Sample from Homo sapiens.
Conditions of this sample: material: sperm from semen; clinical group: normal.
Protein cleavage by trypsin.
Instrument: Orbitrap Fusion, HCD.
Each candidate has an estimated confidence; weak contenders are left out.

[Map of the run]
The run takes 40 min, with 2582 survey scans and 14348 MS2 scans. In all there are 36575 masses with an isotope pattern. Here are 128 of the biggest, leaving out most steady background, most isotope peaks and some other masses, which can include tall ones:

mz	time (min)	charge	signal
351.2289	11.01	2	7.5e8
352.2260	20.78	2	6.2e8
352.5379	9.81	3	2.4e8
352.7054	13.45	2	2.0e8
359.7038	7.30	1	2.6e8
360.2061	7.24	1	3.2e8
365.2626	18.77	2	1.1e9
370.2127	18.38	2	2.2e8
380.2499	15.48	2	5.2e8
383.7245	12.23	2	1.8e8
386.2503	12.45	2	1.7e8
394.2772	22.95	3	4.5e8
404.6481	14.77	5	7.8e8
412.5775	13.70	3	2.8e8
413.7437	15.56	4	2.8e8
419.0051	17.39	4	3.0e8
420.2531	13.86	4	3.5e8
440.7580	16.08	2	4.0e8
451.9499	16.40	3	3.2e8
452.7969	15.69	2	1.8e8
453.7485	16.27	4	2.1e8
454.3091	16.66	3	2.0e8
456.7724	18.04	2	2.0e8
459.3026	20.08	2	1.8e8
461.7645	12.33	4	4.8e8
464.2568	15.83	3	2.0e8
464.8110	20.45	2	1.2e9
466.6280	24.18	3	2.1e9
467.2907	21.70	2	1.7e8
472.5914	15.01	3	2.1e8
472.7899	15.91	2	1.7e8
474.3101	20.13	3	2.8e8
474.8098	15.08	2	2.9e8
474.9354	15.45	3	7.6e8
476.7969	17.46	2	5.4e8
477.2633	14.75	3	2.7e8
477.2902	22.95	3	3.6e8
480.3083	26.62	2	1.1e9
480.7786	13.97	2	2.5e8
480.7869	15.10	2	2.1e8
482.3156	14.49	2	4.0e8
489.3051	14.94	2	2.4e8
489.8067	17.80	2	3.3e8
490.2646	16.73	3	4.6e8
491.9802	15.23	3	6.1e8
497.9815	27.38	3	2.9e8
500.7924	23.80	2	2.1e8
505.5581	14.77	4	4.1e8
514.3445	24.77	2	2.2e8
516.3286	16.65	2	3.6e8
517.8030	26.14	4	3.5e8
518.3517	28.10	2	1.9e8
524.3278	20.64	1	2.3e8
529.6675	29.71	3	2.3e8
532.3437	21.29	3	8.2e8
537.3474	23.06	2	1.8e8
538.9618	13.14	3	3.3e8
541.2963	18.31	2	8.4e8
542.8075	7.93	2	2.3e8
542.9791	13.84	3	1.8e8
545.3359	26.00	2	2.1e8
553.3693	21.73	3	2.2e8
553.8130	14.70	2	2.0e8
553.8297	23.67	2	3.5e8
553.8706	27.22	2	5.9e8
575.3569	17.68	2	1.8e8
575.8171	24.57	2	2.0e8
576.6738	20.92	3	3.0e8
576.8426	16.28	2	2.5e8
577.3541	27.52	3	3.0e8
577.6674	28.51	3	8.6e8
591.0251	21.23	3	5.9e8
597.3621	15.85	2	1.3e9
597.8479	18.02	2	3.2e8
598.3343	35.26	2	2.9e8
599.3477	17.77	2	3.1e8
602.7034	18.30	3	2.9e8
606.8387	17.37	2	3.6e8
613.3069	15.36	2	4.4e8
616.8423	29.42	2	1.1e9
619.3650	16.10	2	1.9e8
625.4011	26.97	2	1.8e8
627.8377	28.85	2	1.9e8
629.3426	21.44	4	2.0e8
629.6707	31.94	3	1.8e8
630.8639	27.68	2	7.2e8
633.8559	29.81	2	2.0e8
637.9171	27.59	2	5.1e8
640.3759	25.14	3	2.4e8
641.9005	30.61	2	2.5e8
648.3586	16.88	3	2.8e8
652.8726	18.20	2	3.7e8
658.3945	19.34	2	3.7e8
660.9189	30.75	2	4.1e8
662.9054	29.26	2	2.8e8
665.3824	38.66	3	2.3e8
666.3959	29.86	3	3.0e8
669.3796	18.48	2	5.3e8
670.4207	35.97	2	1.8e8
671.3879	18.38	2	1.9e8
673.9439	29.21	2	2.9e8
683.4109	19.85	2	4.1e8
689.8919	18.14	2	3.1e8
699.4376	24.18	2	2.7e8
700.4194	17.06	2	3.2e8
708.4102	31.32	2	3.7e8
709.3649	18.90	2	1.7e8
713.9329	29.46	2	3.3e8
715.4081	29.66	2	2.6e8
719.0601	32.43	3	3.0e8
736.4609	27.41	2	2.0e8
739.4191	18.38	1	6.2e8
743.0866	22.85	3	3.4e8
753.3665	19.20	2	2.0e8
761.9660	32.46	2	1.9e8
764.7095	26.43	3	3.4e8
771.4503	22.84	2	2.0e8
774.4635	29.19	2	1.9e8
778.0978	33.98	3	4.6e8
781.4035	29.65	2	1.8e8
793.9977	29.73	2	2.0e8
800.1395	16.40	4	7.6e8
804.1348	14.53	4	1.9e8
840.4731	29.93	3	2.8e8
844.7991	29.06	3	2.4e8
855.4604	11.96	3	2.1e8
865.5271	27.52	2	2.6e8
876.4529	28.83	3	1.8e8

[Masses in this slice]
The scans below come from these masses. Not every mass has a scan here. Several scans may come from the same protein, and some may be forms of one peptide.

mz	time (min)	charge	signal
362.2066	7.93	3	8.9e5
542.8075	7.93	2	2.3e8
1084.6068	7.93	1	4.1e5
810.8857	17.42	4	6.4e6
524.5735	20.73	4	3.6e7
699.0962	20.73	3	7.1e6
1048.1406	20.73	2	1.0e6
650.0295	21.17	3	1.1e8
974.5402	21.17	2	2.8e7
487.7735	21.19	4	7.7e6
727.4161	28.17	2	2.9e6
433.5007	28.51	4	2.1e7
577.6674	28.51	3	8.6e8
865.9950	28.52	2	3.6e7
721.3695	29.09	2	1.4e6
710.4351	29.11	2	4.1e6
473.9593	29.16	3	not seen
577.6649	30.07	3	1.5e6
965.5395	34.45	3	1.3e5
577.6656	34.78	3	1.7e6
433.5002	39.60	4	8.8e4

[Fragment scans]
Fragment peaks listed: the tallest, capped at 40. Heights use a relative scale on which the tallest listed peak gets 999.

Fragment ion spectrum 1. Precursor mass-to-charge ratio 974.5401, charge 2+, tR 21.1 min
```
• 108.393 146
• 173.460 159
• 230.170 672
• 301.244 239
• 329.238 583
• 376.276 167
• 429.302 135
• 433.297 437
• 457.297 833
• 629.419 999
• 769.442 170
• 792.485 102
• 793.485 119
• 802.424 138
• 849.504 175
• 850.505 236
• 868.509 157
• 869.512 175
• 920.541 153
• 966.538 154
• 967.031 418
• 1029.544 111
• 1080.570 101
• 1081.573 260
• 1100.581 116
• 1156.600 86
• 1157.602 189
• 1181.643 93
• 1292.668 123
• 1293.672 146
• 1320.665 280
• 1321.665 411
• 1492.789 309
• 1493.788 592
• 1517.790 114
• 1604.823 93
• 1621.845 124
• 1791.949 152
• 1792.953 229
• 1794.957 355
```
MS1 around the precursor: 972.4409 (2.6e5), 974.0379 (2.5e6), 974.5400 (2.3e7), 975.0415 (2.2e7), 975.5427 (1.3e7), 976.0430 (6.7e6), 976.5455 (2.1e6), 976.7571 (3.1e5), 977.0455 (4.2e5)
Peak annotations:
y1 376.276
y2 433.297
y4 629.419
y5 792.485
y6 849.504
y7 920.541
y8 1080.570
y10 1293.672
b1 329.238
b2 457.297
b5 769.442
b6 868.509
b9 1156.600
b6-H2O 850.505
b8-H2O 1081.573
a1 301.244
a2 429.302
whole tag 230.170
ID: (+229.16)-VQPTNVC(+57.02)AGYPVGK(+229.16)
Assignment confidence: high, 99%

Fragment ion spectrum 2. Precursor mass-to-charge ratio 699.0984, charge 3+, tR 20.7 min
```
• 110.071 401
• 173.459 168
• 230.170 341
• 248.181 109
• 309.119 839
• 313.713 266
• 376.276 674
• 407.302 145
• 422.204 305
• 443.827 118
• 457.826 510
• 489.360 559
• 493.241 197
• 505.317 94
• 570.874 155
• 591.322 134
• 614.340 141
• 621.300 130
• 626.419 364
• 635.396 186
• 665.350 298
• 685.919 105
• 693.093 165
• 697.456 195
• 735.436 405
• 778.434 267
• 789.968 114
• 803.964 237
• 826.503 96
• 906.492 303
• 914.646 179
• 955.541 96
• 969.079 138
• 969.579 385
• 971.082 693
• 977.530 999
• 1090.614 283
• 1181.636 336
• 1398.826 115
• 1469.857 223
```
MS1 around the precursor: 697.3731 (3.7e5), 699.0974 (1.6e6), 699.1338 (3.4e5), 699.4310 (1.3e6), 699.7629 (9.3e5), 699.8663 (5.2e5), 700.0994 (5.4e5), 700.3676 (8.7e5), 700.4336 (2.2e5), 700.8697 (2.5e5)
Peak annotations:
y1 376.276
y2 489.360
y3 626.419
y3^2 313.713
y4 697.456
y5 826.503
y6 955.541
y8 1181.636
y8^2 591.322
b3^2 407.302
b4 914.646
b4^2 457.826
b6^2 570.874
b7^2 635.396
b8 1398.826
b9 1469.857
b9^2 735.436
b10^2 803.964
precursor-H2O^3 693.093
H immonium 110.071
whole tag 230.170
ID: (+229.16)-IK(+229.16)LTPEEEAHLK(+229.16)
Assignment confidence: high, 99%

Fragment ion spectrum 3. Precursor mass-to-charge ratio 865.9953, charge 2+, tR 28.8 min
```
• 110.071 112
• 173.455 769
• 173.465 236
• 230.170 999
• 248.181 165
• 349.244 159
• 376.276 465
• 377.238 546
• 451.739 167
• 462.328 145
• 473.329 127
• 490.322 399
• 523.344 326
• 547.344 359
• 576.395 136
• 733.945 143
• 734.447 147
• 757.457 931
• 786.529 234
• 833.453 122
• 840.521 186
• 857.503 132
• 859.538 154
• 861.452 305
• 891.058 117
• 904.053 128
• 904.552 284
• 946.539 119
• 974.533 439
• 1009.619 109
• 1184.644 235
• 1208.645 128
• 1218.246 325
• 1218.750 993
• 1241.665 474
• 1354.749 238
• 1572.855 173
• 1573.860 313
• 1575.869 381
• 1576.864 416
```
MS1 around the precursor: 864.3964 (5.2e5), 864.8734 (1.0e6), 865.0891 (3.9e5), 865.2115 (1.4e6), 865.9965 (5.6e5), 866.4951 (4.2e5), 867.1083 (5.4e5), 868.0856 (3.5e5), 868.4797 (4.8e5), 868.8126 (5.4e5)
Peak annotations:
y1 376.276
y2 523.344
y4 757.457
y8 1184.644
y9 1241.665
y10 1354.749
b1 377.238
b2 490.322
b3 547.344
b6 861.452
b7 974.533
b9 1208.645
a1 349.244
a2 462.328
a6 833.453
a7 946.539
H immonium 110.071
whole tag 230.170
ID: (+229.16)-FIGPGC(+57.02)LPHFK(+229.16)
Assignment confidence: high, 99%

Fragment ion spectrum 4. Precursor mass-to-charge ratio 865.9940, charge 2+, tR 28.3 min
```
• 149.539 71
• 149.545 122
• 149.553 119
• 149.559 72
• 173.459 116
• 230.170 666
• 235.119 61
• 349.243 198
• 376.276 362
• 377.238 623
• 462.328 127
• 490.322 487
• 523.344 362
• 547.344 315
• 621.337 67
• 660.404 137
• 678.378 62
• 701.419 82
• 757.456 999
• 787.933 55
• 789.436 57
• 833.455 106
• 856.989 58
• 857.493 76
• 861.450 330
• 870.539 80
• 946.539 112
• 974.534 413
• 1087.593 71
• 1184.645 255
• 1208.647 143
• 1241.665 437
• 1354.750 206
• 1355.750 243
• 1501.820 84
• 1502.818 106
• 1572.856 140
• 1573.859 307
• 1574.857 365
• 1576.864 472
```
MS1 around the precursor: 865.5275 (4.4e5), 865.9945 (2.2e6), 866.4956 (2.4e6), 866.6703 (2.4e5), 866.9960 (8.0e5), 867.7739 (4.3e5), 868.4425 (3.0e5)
Same precursor as scan 3. Shared peaks include that scan's b7, b9, y1, y2, y4, y8, y9 and y10.
Peak annotations:
y1 376.276
y2 523.344
y3 660.404
y4 757.456
y5 870.539
y7 1087.593
y8 1184.645
y9 1241.665
y9^2 621.337
y10 1354.750
b1 377.238
b2 490.322
b3 547.344
b5 701.419
b6 861.450
b7 974.534
b9 1208.647
a1 349.243
a2 462.328
a6 833.455
a7 946.539
precursor-H2O^2 856.989
PH internal 235.119
whole tag 230.170
precursor-H2O^2 M+1 857.493
y10 M+1 1355.750
ID: (+229.16)-FIGPGC(+57.02)LPHFK(+229.16)
Assignment confidence: high, 99%

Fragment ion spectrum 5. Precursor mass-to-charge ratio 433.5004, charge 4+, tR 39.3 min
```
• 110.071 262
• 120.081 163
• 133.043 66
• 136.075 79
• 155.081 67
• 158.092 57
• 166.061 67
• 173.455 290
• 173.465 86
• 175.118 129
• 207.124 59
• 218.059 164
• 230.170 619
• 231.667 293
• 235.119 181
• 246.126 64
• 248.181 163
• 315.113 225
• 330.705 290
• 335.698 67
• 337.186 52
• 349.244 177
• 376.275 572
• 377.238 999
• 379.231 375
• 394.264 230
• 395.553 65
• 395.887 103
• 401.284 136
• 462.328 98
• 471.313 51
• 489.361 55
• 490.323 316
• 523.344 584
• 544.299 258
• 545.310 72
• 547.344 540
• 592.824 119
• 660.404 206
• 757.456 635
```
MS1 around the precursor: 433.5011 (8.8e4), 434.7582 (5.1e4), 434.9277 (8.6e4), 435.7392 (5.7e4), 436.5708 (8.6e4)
Same neutral mass as scan 4, at another charge, but 11 min later. The peaks in common include scan 4's b1, b2, b3, y1, y2, y3 and y4.
Peak annotations:
y1 376.275
y2 523.344
y3 660.404
y3^2 330.705
y4 757.456
y4^2 379.231
y7^2 544.299
y8^2 592.824
y8^3 395.553
b1 377.238
b2 490.323
b3 547.344
a1 349.244
a2 462.328
GP internal 155.081
PH-CO internal 207.124
GC(+57.02) internal 218.059
PH internal 235.119
PGC(+57.02) internal 315.113
H immonium 110.071
F immonium 120.081
C(cam) immonium 133.043
whole tag 230.170
ID: (+229.16)-FIGPGC(+57.02)LPHFK(+229.16)
Assignment confidence: high, 99%

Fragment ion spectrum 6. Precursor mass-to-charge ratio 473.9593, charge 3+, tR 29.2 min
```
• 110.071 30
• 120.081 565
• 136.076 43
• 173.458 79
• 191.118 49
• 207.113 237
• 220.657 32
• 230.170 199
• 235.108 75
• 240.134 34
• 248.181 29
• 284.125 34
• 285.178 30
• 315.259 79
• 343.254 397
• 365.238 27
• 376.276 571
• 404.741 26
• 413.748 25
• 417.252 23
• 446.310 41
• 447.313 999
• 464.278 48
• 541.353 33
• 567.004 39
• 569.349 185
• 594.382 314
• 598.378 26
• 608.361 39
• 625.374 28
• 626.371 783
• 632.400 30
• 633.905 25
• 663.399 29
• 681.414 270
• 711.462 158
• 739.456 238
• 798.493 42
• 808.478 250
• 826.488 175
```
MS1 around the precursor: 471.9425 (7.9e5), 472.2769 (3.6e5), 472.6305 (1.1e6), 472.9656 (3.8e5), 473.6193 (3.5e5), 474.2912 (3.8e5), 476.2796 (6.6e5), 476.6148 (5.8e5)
Peak annotations:
y1 376.276
y2 447.313
y3 594.382
y4 681.414
b1 343.254
b3 569.349
b4 626.371
b5 739.456
b6 826.488
y4-H2O 663.399
b4-H2O 608.361
b6-H2O 808.478
a1 315.259
a3 541.353
a4 598.378
a5 711.462
a6 798.493
SF-CO internal 207.113
SF internal 235.108
PQ(+0.98)G internal 284.125
F immonium 120.081
whole tag 230.170
ID: (+229.16)-LPQ(+0.98)GLSFAK(+229.16)
Assignment confidence: high, 99%

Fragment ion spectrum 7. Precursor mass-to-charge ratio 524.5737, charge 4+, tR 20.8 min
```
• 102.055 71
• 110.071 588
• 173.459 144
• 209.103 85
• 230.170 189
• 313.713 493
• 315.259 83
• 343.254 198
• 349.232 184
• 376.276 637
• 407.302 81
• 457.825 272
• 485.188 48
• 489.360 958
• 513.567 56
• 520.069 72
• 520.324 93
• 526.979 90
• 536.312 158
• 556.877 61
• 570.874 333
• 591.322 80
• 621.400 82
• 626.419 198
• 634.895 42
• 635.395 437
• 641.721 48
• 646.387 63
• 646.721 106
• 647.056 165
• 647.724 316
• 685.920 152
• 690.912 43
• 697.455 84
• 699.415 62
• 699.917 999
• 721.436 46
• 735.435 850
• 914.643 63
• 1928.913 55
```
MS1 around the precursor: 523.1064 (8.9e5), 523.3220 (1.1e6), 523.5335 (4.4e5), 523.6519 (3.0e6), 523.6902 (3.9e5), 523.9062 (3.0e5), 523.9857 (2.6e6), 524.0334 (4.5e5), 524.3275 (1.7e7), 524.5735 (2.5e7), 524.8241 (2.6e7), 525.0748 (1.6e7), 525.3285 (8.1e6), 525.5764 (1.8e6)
Same neutral mass as scan 2, in a different charge state and at about the same time. Shared peaks include that scan's b7^2, b9^2, y1, y2, y3, y3^2, y4 and y8^2.
Peak annotations:
y1 376.276
y2 489.360
y3 626.419
y3^2 313.713
y4 697.455
y4^2 349.232
y8^2 591.322
b1 343.254
b3^2 407.302
b4 914.643
b4^2 457.825
b6^2 570.874
b7^2 635.395
b8^2 699.917
b9^2 735.435
b10^3 536.312
b8-H2O^2 690.912
a1 315.259
precursor-H2O^4 520.069
AH internal 209.103
PEEE internal 485.188
E immonium 102.055
H immonium 110.071
whole tag 230.170
precursor-H2O^4 M+1 520.324
ID: (+229.16)-IK(+229.16)LTPEEEAHLK(+229.16)
Assignment confidence: high, 99%

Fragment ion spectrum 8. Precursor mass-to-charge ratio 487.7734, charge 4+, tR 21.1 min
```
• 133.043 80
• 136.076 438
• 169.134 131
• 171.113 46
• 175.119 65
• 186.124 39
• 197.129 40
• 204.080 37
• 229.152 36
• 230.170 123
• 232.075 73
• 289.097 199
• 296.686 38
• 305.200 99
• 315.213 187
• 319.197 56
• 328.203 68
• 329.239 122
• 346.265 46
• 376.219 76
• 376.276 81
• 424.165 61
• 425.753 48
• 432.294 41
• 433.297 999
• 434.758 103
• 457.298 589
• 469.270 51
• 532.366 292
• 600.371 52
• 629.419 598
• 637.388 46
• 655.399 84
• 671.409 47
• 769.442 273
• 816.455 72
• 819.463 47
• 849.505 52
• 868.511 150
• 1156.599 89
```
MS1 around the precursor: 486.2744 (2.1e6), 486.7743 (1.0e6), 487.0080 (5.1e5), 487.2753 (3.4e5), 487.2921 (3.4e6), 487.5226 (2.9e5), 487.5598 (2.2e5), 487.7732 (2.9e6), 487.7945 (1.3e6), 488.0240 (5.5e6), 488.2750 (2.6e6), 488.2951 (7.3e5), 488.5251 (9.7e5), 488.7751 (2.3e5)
The same neutral mass as scan 1, in a different charge state and at about the same time. The peaks in common include scan 1's b2, b5, b6, b9, y1, y2, y4 and y6.
Peak annotations:
y1 376.276
y2 433.297
y3 532.366
y4 629.419
y4^2 315.213
y6 849.505
b1 329.239
b2 457.298
b4 655.399
b5 769.442
b6 868.511
b9 1156.599
b4-H2O 637.388
PV-CO internal 169.134
PV internal 197.129
C(+57.02)A-CO internal 204.080
C(+57.02)A internal 232.075
C(+57.02)AG internal 289.097
C(cam) immonium 133.043
Y immonium 136.076
whole tag 230.170
ID: (+229.16)-VQPTNVC(+57.02)AGYPVGK(+229.16)
Assignment confidence: high, 99%

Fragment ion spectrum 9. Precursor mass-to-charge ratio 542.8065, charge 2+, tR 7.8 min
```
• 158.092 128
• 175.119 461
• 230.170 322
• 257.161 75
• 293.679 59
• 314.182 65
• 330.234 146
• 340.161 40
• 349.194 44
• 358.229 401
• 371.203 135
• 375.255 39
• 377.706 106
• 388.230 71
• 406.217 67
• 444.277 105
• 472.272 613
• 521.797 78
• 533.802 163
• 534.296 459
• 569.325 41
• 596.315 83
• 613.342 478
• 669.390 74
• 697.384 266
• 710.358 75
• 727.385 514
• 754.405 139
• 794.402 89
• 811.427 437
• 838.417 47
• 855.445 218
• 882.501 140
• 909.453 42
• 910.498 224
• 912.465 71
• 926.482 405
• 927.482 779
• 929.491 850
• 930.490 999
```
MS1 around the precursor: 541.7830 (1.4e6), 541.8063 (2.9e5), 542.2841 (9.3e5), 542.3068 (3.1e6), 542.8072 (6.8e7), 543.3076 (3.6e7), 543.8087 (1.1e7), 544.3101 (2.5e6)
Peak annotations:
y1 175.119
y4 388.230
y6 613.342
y7 727.385
b1 358.229
b2 472.272
b3 569.325
b4 697.384
b5 754.405
b6 811.427
b7 910.498
y1-NH3 158.092
y2-NH3 257.161
y3-NH3 314.182
y4-NH3 371.203
y6-NH3 596.315
y7-NH3 710.358
b6-NH3 794.402
a1 330.234
a2 444.277
a4 669.390
a7 882.501
precursor-H2O^2 533.802
precursor-NH3^2 534.296
NPQ internal 340.161
whole tag 230.170
ID: (+229.16)-QNPQGGVR
Assignment confidence: high, 99%

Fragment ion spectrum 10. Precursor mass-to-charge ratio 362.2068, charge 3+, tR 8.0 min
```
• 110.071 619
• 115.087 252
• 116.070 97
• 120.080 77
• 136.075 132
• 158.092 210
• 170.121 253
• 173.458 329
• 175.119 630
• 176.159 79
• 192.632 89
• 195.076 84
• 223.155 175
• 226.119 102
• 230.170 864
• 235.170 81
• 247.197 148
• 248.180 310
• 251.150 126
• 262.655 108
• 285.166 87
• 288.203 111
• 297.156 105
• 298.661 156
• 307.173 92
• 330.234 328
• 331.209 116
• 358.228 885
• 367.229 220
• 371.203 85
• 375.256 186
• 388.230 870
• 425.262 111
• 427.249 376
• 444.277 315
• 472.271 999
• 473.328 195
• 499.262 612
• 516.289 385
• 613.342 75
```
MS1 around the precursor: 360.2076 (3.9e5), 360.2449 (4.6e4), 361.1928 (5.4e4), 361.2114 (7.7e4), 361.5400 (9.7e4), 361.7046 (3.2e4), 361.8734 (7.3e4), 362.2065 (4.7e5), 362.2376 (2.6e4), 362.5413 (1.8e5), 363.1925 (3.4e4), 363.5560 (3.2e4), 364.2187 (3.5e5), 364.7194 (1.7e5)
The same neutral mass as scan 9, at another charge and at about the same time. Recurring here: scan 9's b1, b2, y1, y4 and y6.
Peak annotations:
y1 175.119
y3 331.209
y4 388.230
y5 516.289
y6 613.342
y6^2 307.173
b1 358.228
b2 472.271
y1-NH3 158.092
y4-NH3 371.203
y5-NH3 499.262
y6-NH3^2 298.661
a1 330.234
a2 444.277
PQ internal 226.119
whole tag 230.170
ID: (+229.16)-QNPQGGVR
Assignment confidence: high, 99%

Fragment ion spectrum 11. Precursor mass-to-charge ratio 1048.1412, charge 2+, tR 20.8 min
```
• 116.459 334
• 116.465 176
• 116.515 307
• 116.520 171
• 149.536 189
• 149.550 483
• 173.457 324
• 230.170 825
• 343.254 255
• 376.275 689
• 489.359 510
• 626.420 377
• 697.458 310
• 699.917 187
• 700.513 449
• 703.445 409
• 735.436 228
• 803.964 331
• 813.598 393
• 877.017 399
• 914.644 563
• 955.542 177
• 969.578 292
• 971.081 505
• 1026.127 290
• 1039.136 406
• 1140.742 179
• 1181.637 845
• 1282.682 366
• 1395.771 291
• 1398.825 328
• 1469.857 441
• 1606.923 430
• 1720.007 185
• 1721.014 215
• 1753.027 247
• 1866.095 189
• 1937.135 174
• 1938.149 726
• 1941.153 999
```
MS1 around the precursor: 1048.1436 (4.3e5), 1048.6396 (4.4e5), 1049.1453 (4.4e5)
The same neutral mass as scan 7, at another charge and at about the same time. The peaks in common include scan 7's b1, b4, b8^2, b9^2, y1, y2, y3 and y4.
Peak annotations:
y1 376.275
y2 489.359
y3 626.420
y4 697.458
y6 955.542
y8 1181.637
y9 1282.682
y10 1395.771
y11 1753.027
y11^2 877.017
b1 343.254
b2 700.513
b3 813.598
b4 914.644
b6 1140.742
b8 1398.825
b8^2 699.917
b9 1469.857
b9^2 735.436
b10 1606.923
b10^2 803.964
b11 1720.007
precursor-H2O^2 1039.136
whole tag 230.170
b11 M+1 1721.014
ID: (+229.16)-IK(+229.16)LTPEEEAHLK(+229.16)
Assignment confidence: high, 99%

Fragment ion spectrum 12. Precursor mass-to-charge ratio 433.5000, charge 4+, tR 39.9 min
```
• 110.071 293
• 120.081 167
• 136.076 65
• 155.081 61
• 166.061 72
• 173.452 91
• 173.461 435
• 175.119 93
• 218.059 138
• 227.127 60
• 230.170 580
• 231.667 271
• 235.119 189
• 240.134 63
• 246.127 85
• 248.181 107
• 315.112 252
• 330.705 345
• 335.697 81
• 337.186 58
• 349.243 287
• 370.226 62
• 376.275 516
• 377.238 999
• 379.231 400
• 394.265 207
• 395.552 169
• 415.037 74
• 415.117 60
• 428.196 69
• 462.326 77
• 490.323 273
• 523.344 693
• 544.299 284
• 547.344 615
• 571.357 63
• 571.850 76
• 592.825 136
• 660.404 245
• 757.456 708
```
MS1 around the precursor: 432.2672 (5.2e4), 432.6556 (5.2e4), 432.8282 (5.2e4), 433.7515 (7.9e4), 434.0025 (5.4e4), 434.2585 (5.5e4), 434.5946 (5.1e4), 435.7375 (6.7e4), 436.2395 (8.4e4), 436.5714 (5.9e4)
The same precursor as scan 5. Shared peaks include scan 5's y2, y3, y3^2, y4, y4^2, y7^2, y8^2 and y8^3.
Peak annotations:
y1 376.275
y2 523.344
y3 660.404
y3^2 330.705
y4 757.456
y4^2 379.231
y7^2 544.299
y8^2 592.825
y8^3 395.552
b1 377.238
b2 490.323
b3 547.344
a1 349.243
a2 462.326
GP internal 155.081
GC(+57.02) internal 218.059
PH internal 235.119
PGC(+57.02) internal 315.112
PGC(+57.02)L internal 428.196
H immonium 110.071
F immonium 120.081
whole tag 230.170
ID: (+229.16)-FIGPGC(+57.02)LPHFK(+229.16)
Assignment confidence: high, 99%

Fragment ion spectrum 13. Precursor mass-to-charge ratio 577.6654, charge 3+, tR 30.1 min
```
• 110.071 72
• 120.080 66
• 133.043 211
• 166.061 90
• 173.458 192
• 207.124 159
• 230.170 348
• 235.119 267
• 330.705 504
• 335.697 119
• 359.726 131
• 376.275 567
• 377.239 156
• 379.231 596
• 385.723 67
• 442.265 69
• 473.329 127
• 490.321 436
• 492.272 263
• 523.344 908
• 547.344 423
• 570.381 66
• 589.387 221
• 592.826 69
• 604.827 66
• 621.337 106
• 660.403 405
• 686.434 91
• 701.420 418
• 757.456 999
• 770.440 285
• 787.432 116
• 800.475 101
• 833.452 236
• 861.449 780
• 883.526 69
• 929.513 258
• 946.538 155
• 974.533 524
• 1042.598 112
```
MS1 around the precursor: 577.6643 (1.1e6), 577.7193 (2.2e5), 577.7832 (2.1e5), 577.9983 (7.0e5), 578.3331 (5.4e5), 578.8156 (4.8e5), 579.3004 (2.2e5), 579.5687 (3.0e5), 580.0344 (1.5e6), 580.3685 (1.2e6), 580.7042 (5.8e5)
Same neutral mass as scan 4, in a different charge state, but 2 min later. The peaks in common include scan 4's b5, b6, b7, y1, y2, y3, y4 and y9^2.
Peak annotations:
y1 376.275
y2 523.344
y3 660.403
y3^2 330.705
y4 757.456
y4^2 379.231
y8^2 592.826
y9^2 621.337
b1 377.239
b2 490.321
b3 547.344
b5 701.420
b6 861.449
b7 974.533
b9^2 604.827
a6 833.452
a7 946.538
PH-CO internal 207.124
PH internal 235.119
H immonium 110.071
F immonium 120.080
C(cam) immonium 133.043
whole tag 230.170
ID: (+229.16)-FIGPGC(+57.02)LPHFK(+229.16)
Assignment confidence: high, 99%

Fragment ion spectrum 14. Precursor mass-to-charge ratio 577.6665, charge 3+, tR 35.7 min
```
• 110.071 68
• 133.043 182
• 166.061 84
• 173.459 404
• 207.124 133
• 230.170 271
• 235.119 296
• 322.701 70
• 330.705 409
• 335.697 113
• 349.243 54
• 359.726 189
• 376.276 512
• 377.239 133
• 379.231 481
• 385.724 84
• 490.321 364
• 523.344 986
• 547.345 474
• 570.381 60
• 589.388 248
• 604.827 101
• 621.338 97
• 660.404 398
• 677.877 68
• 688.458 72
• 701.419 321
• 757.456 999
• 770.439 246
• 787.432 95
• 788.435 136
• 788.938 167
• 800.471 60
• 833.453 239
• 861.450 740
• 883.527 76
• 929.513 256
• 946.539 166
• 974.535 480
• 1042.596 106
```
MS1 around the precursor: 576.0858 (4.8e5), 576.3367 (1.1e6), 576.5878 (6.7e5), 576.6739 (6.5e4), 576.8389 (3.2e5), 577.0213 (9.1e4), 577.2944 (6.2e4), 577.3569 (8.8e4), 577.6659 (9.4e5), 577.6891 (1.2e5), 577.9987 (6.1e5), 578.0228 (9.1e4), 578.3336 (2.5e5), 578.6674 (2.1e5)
Same neutral mass as scan 3, at another charge, but 7 min later. The peaks in common include that scan's b1, b2, b3, b6, b7, y1, y2 and y4.
Peak annotations:
y1 376.276
y2 523.344
y3 660.404
y3^2 330.705
y4 757.456
y4^2 379.231
y9^2 621.338
y10^2 677.877
b1 377.239
b2 490.321
b3 547.345
b5 701.419
b6 861.450
b7 974.535
b9^2 604.827
a1 349.243
a6 833.453
a7 946.539
PH-CO internal 207.124
PH internal 235.119
H immonium 110.071
C(cam) immonium 133.043
whole tag 230.170
ID: (+229.16)-FIGPGC(+57.02)LPHFK(+229.16)
Assignment confidence: high, 99%

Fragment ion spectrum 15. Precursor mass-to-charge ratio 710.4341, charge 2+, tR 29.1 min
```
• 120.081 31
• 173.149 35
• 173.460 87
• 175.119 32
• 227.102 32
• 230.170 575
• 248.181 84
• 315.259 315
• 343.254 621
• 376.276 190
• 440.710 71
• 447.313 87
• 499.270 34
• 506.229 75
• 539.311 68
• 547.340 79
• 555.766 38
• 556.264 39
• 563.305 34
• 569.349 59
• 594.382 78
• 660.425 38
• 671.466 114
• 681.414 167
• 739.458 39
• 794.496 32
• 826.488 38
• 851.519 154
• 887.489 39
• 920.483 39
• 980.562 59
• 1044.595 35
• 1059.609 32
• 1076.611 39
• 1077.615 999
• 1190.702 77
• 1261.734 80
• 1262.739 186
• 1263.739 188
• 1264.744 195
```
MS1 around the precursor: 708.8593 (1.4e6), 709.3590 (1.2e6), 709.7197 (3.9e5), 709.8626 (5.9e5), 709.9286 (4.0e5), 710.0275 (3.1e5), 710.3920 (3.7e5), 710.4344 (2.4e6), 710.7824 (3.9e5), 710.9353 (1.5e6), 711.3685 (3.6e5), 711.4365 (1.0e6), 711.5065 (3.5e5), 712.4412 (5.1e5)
The same neutral mass as scan 6, in a different charge state and at about the same time. The peaks in common include that scan's b1, b3, b5, b6, y1, y2, y3 and y4.
Peak annotations:
y1 376.276
y2 447.313
y3 594.382
y4 681.414
y5 794.496
y6 851.519
y7 980.562
y8 1077.615
y8^2 539.311
b1 343.254
b3 569.349
b5 739.458
b6 826.488
b8 1044.595
y8-H2O 1059.609
a1 315.259
PQ(+0.98) internal 227.102
F immonium 120.081
whole tag 230.170
ID: (+229.16)-LPQ(+0.98)GLSFAK(+229.16)
Assignment confidence: high, 99%

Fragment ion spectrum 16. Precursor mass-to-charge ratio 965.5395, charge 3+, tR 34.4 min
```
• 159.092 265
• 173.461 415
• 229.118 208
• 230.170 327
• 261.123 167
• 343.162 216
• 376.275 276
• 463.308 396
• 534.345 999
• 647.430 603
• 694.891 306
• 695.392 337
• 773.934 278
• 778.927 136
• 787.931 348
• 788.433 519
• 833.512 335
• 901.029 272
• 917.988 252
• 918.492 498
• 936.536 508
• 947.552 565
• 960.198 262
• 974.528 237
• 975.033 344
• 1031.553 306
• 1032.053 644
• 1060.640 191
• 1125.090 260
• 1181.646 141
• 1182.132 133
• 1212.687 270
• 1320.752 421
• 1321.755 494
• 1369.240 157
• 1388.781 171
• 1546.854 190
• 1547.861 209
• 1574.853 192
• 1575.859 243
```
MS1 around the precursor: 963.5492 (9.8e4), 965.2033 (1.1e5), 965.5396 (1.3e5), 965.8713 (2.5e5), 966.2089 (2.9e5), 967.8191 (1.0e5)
Peak annotations:
y1 376.275
y2 463.308
y3 534.345
y4 647.430
y5 833.512
y6 947.552
y7 1060.640
y9 1320.752
b10 1388.781
b10^2 694.891
b11 1574.853
b11^2 787.931
b13^2 917.988
b14^2 974.528
b15^2 1031.553
b11-H2O^2 778.927
a11 1546.854
PY internal 261.123
W immonium 159.092
whole tag 230.170
b10^2 M+1 695.392
b11^2 M+1 788.433
b13^2 M+1 918.492
b14^2 M+1 975.033
b15^2 M+1 1032.053
y9 M+1 1321.755
a11 M+1 1547.861
b11 M+1 1575.859
ID: (+229.16)-AK(+100.02)RPGIYTATWPYLNWIASK(+229.16)
Assignment confidence: low, 40%

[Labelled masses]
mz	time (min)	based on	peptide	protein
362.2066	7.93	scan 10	(+229.16)-QNPQGGVR	ACR
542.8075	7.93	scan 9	(+229.16)-QNPQGGVR	ACR
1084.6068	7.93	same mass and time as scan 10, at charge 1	(+229.16)-QNPQGGVR	ACR
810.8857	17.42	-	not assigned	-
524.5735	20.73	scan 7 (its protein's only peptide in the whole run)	(+229.16)-IK(+229.16)LTPEEEAHLK(+229.16)	LDHAL6B (rests on one peptide)
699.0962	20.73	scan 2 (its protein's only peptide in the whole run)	(+229.16)-IK(+229.16)LTPEEEAHLK(+229.16)	LDHAL6B (rests on one peptide)
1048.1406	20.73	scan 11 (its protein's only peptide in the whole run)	(+229.16)-IK(+229.16)LTPEEEAHLK(+229.16)	LDHAL6B (rests on one peptide)
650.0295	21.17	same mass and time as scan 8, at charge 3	(+229.16)-VQPTNVC(+57.02)AGYPVGK(+229.16)	ACR
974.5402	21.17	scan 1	(+229.16)-VQPTNVC(+57.02)AGYPVGK(+229.16)	ACR
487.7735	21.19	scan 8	(+229.16)-VQPTNVC(+57.02)AGYPVGK(+229.16)	ACR
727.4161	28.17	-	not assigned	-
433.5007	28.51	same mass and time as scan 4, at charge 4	(+229.16)-FIGPGC(+57.02)LPHFK(+229.16)	ACR
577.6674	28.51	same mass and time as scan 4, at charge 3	(+229.16)-FIGPGC(+57.02)LPHFK(+229.16)	ACR
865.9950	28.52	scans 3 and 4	(+229.16)-FIGPGC(+57.02)LPHFK(+229.16)	ACR
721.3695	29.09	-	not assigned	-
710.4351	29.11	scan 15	(+229.16)-LPQ(+0.98)GLSFAK(+229.16)	ACR
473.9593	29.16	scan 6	(+229.16)-LPQ(+0.98)GLSFAK(+229.16)	ACR
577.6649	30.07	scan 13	(+229.16)-FIGPGC(+57.02)LPHFK(+229.16)	ACR
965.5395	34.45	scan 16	(+229.16)-AK(+100.02)RPGIYTATWPYLNWIASK(+229.16) (only a guess)	ACR, if the peptide is right
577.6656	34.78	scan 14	(+229.16)-FIGPGC(+57.02)LPHFK(+229.16)	ACR
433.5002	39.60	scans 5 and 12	(+229.16)-FIGPGC(+57.02)LPHFK(+229.16)	ACR

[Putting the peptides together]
- Scans 1, 3, 4, 5, 6, 8, 9, 10, 12, 13, 14 and 15: 4 peptides of Acrosin (ACR, P10323). These scans cover residues 35-42, 157-167, 219-232 and 378-386 of its 421 residues. Scan 16 may belong here too.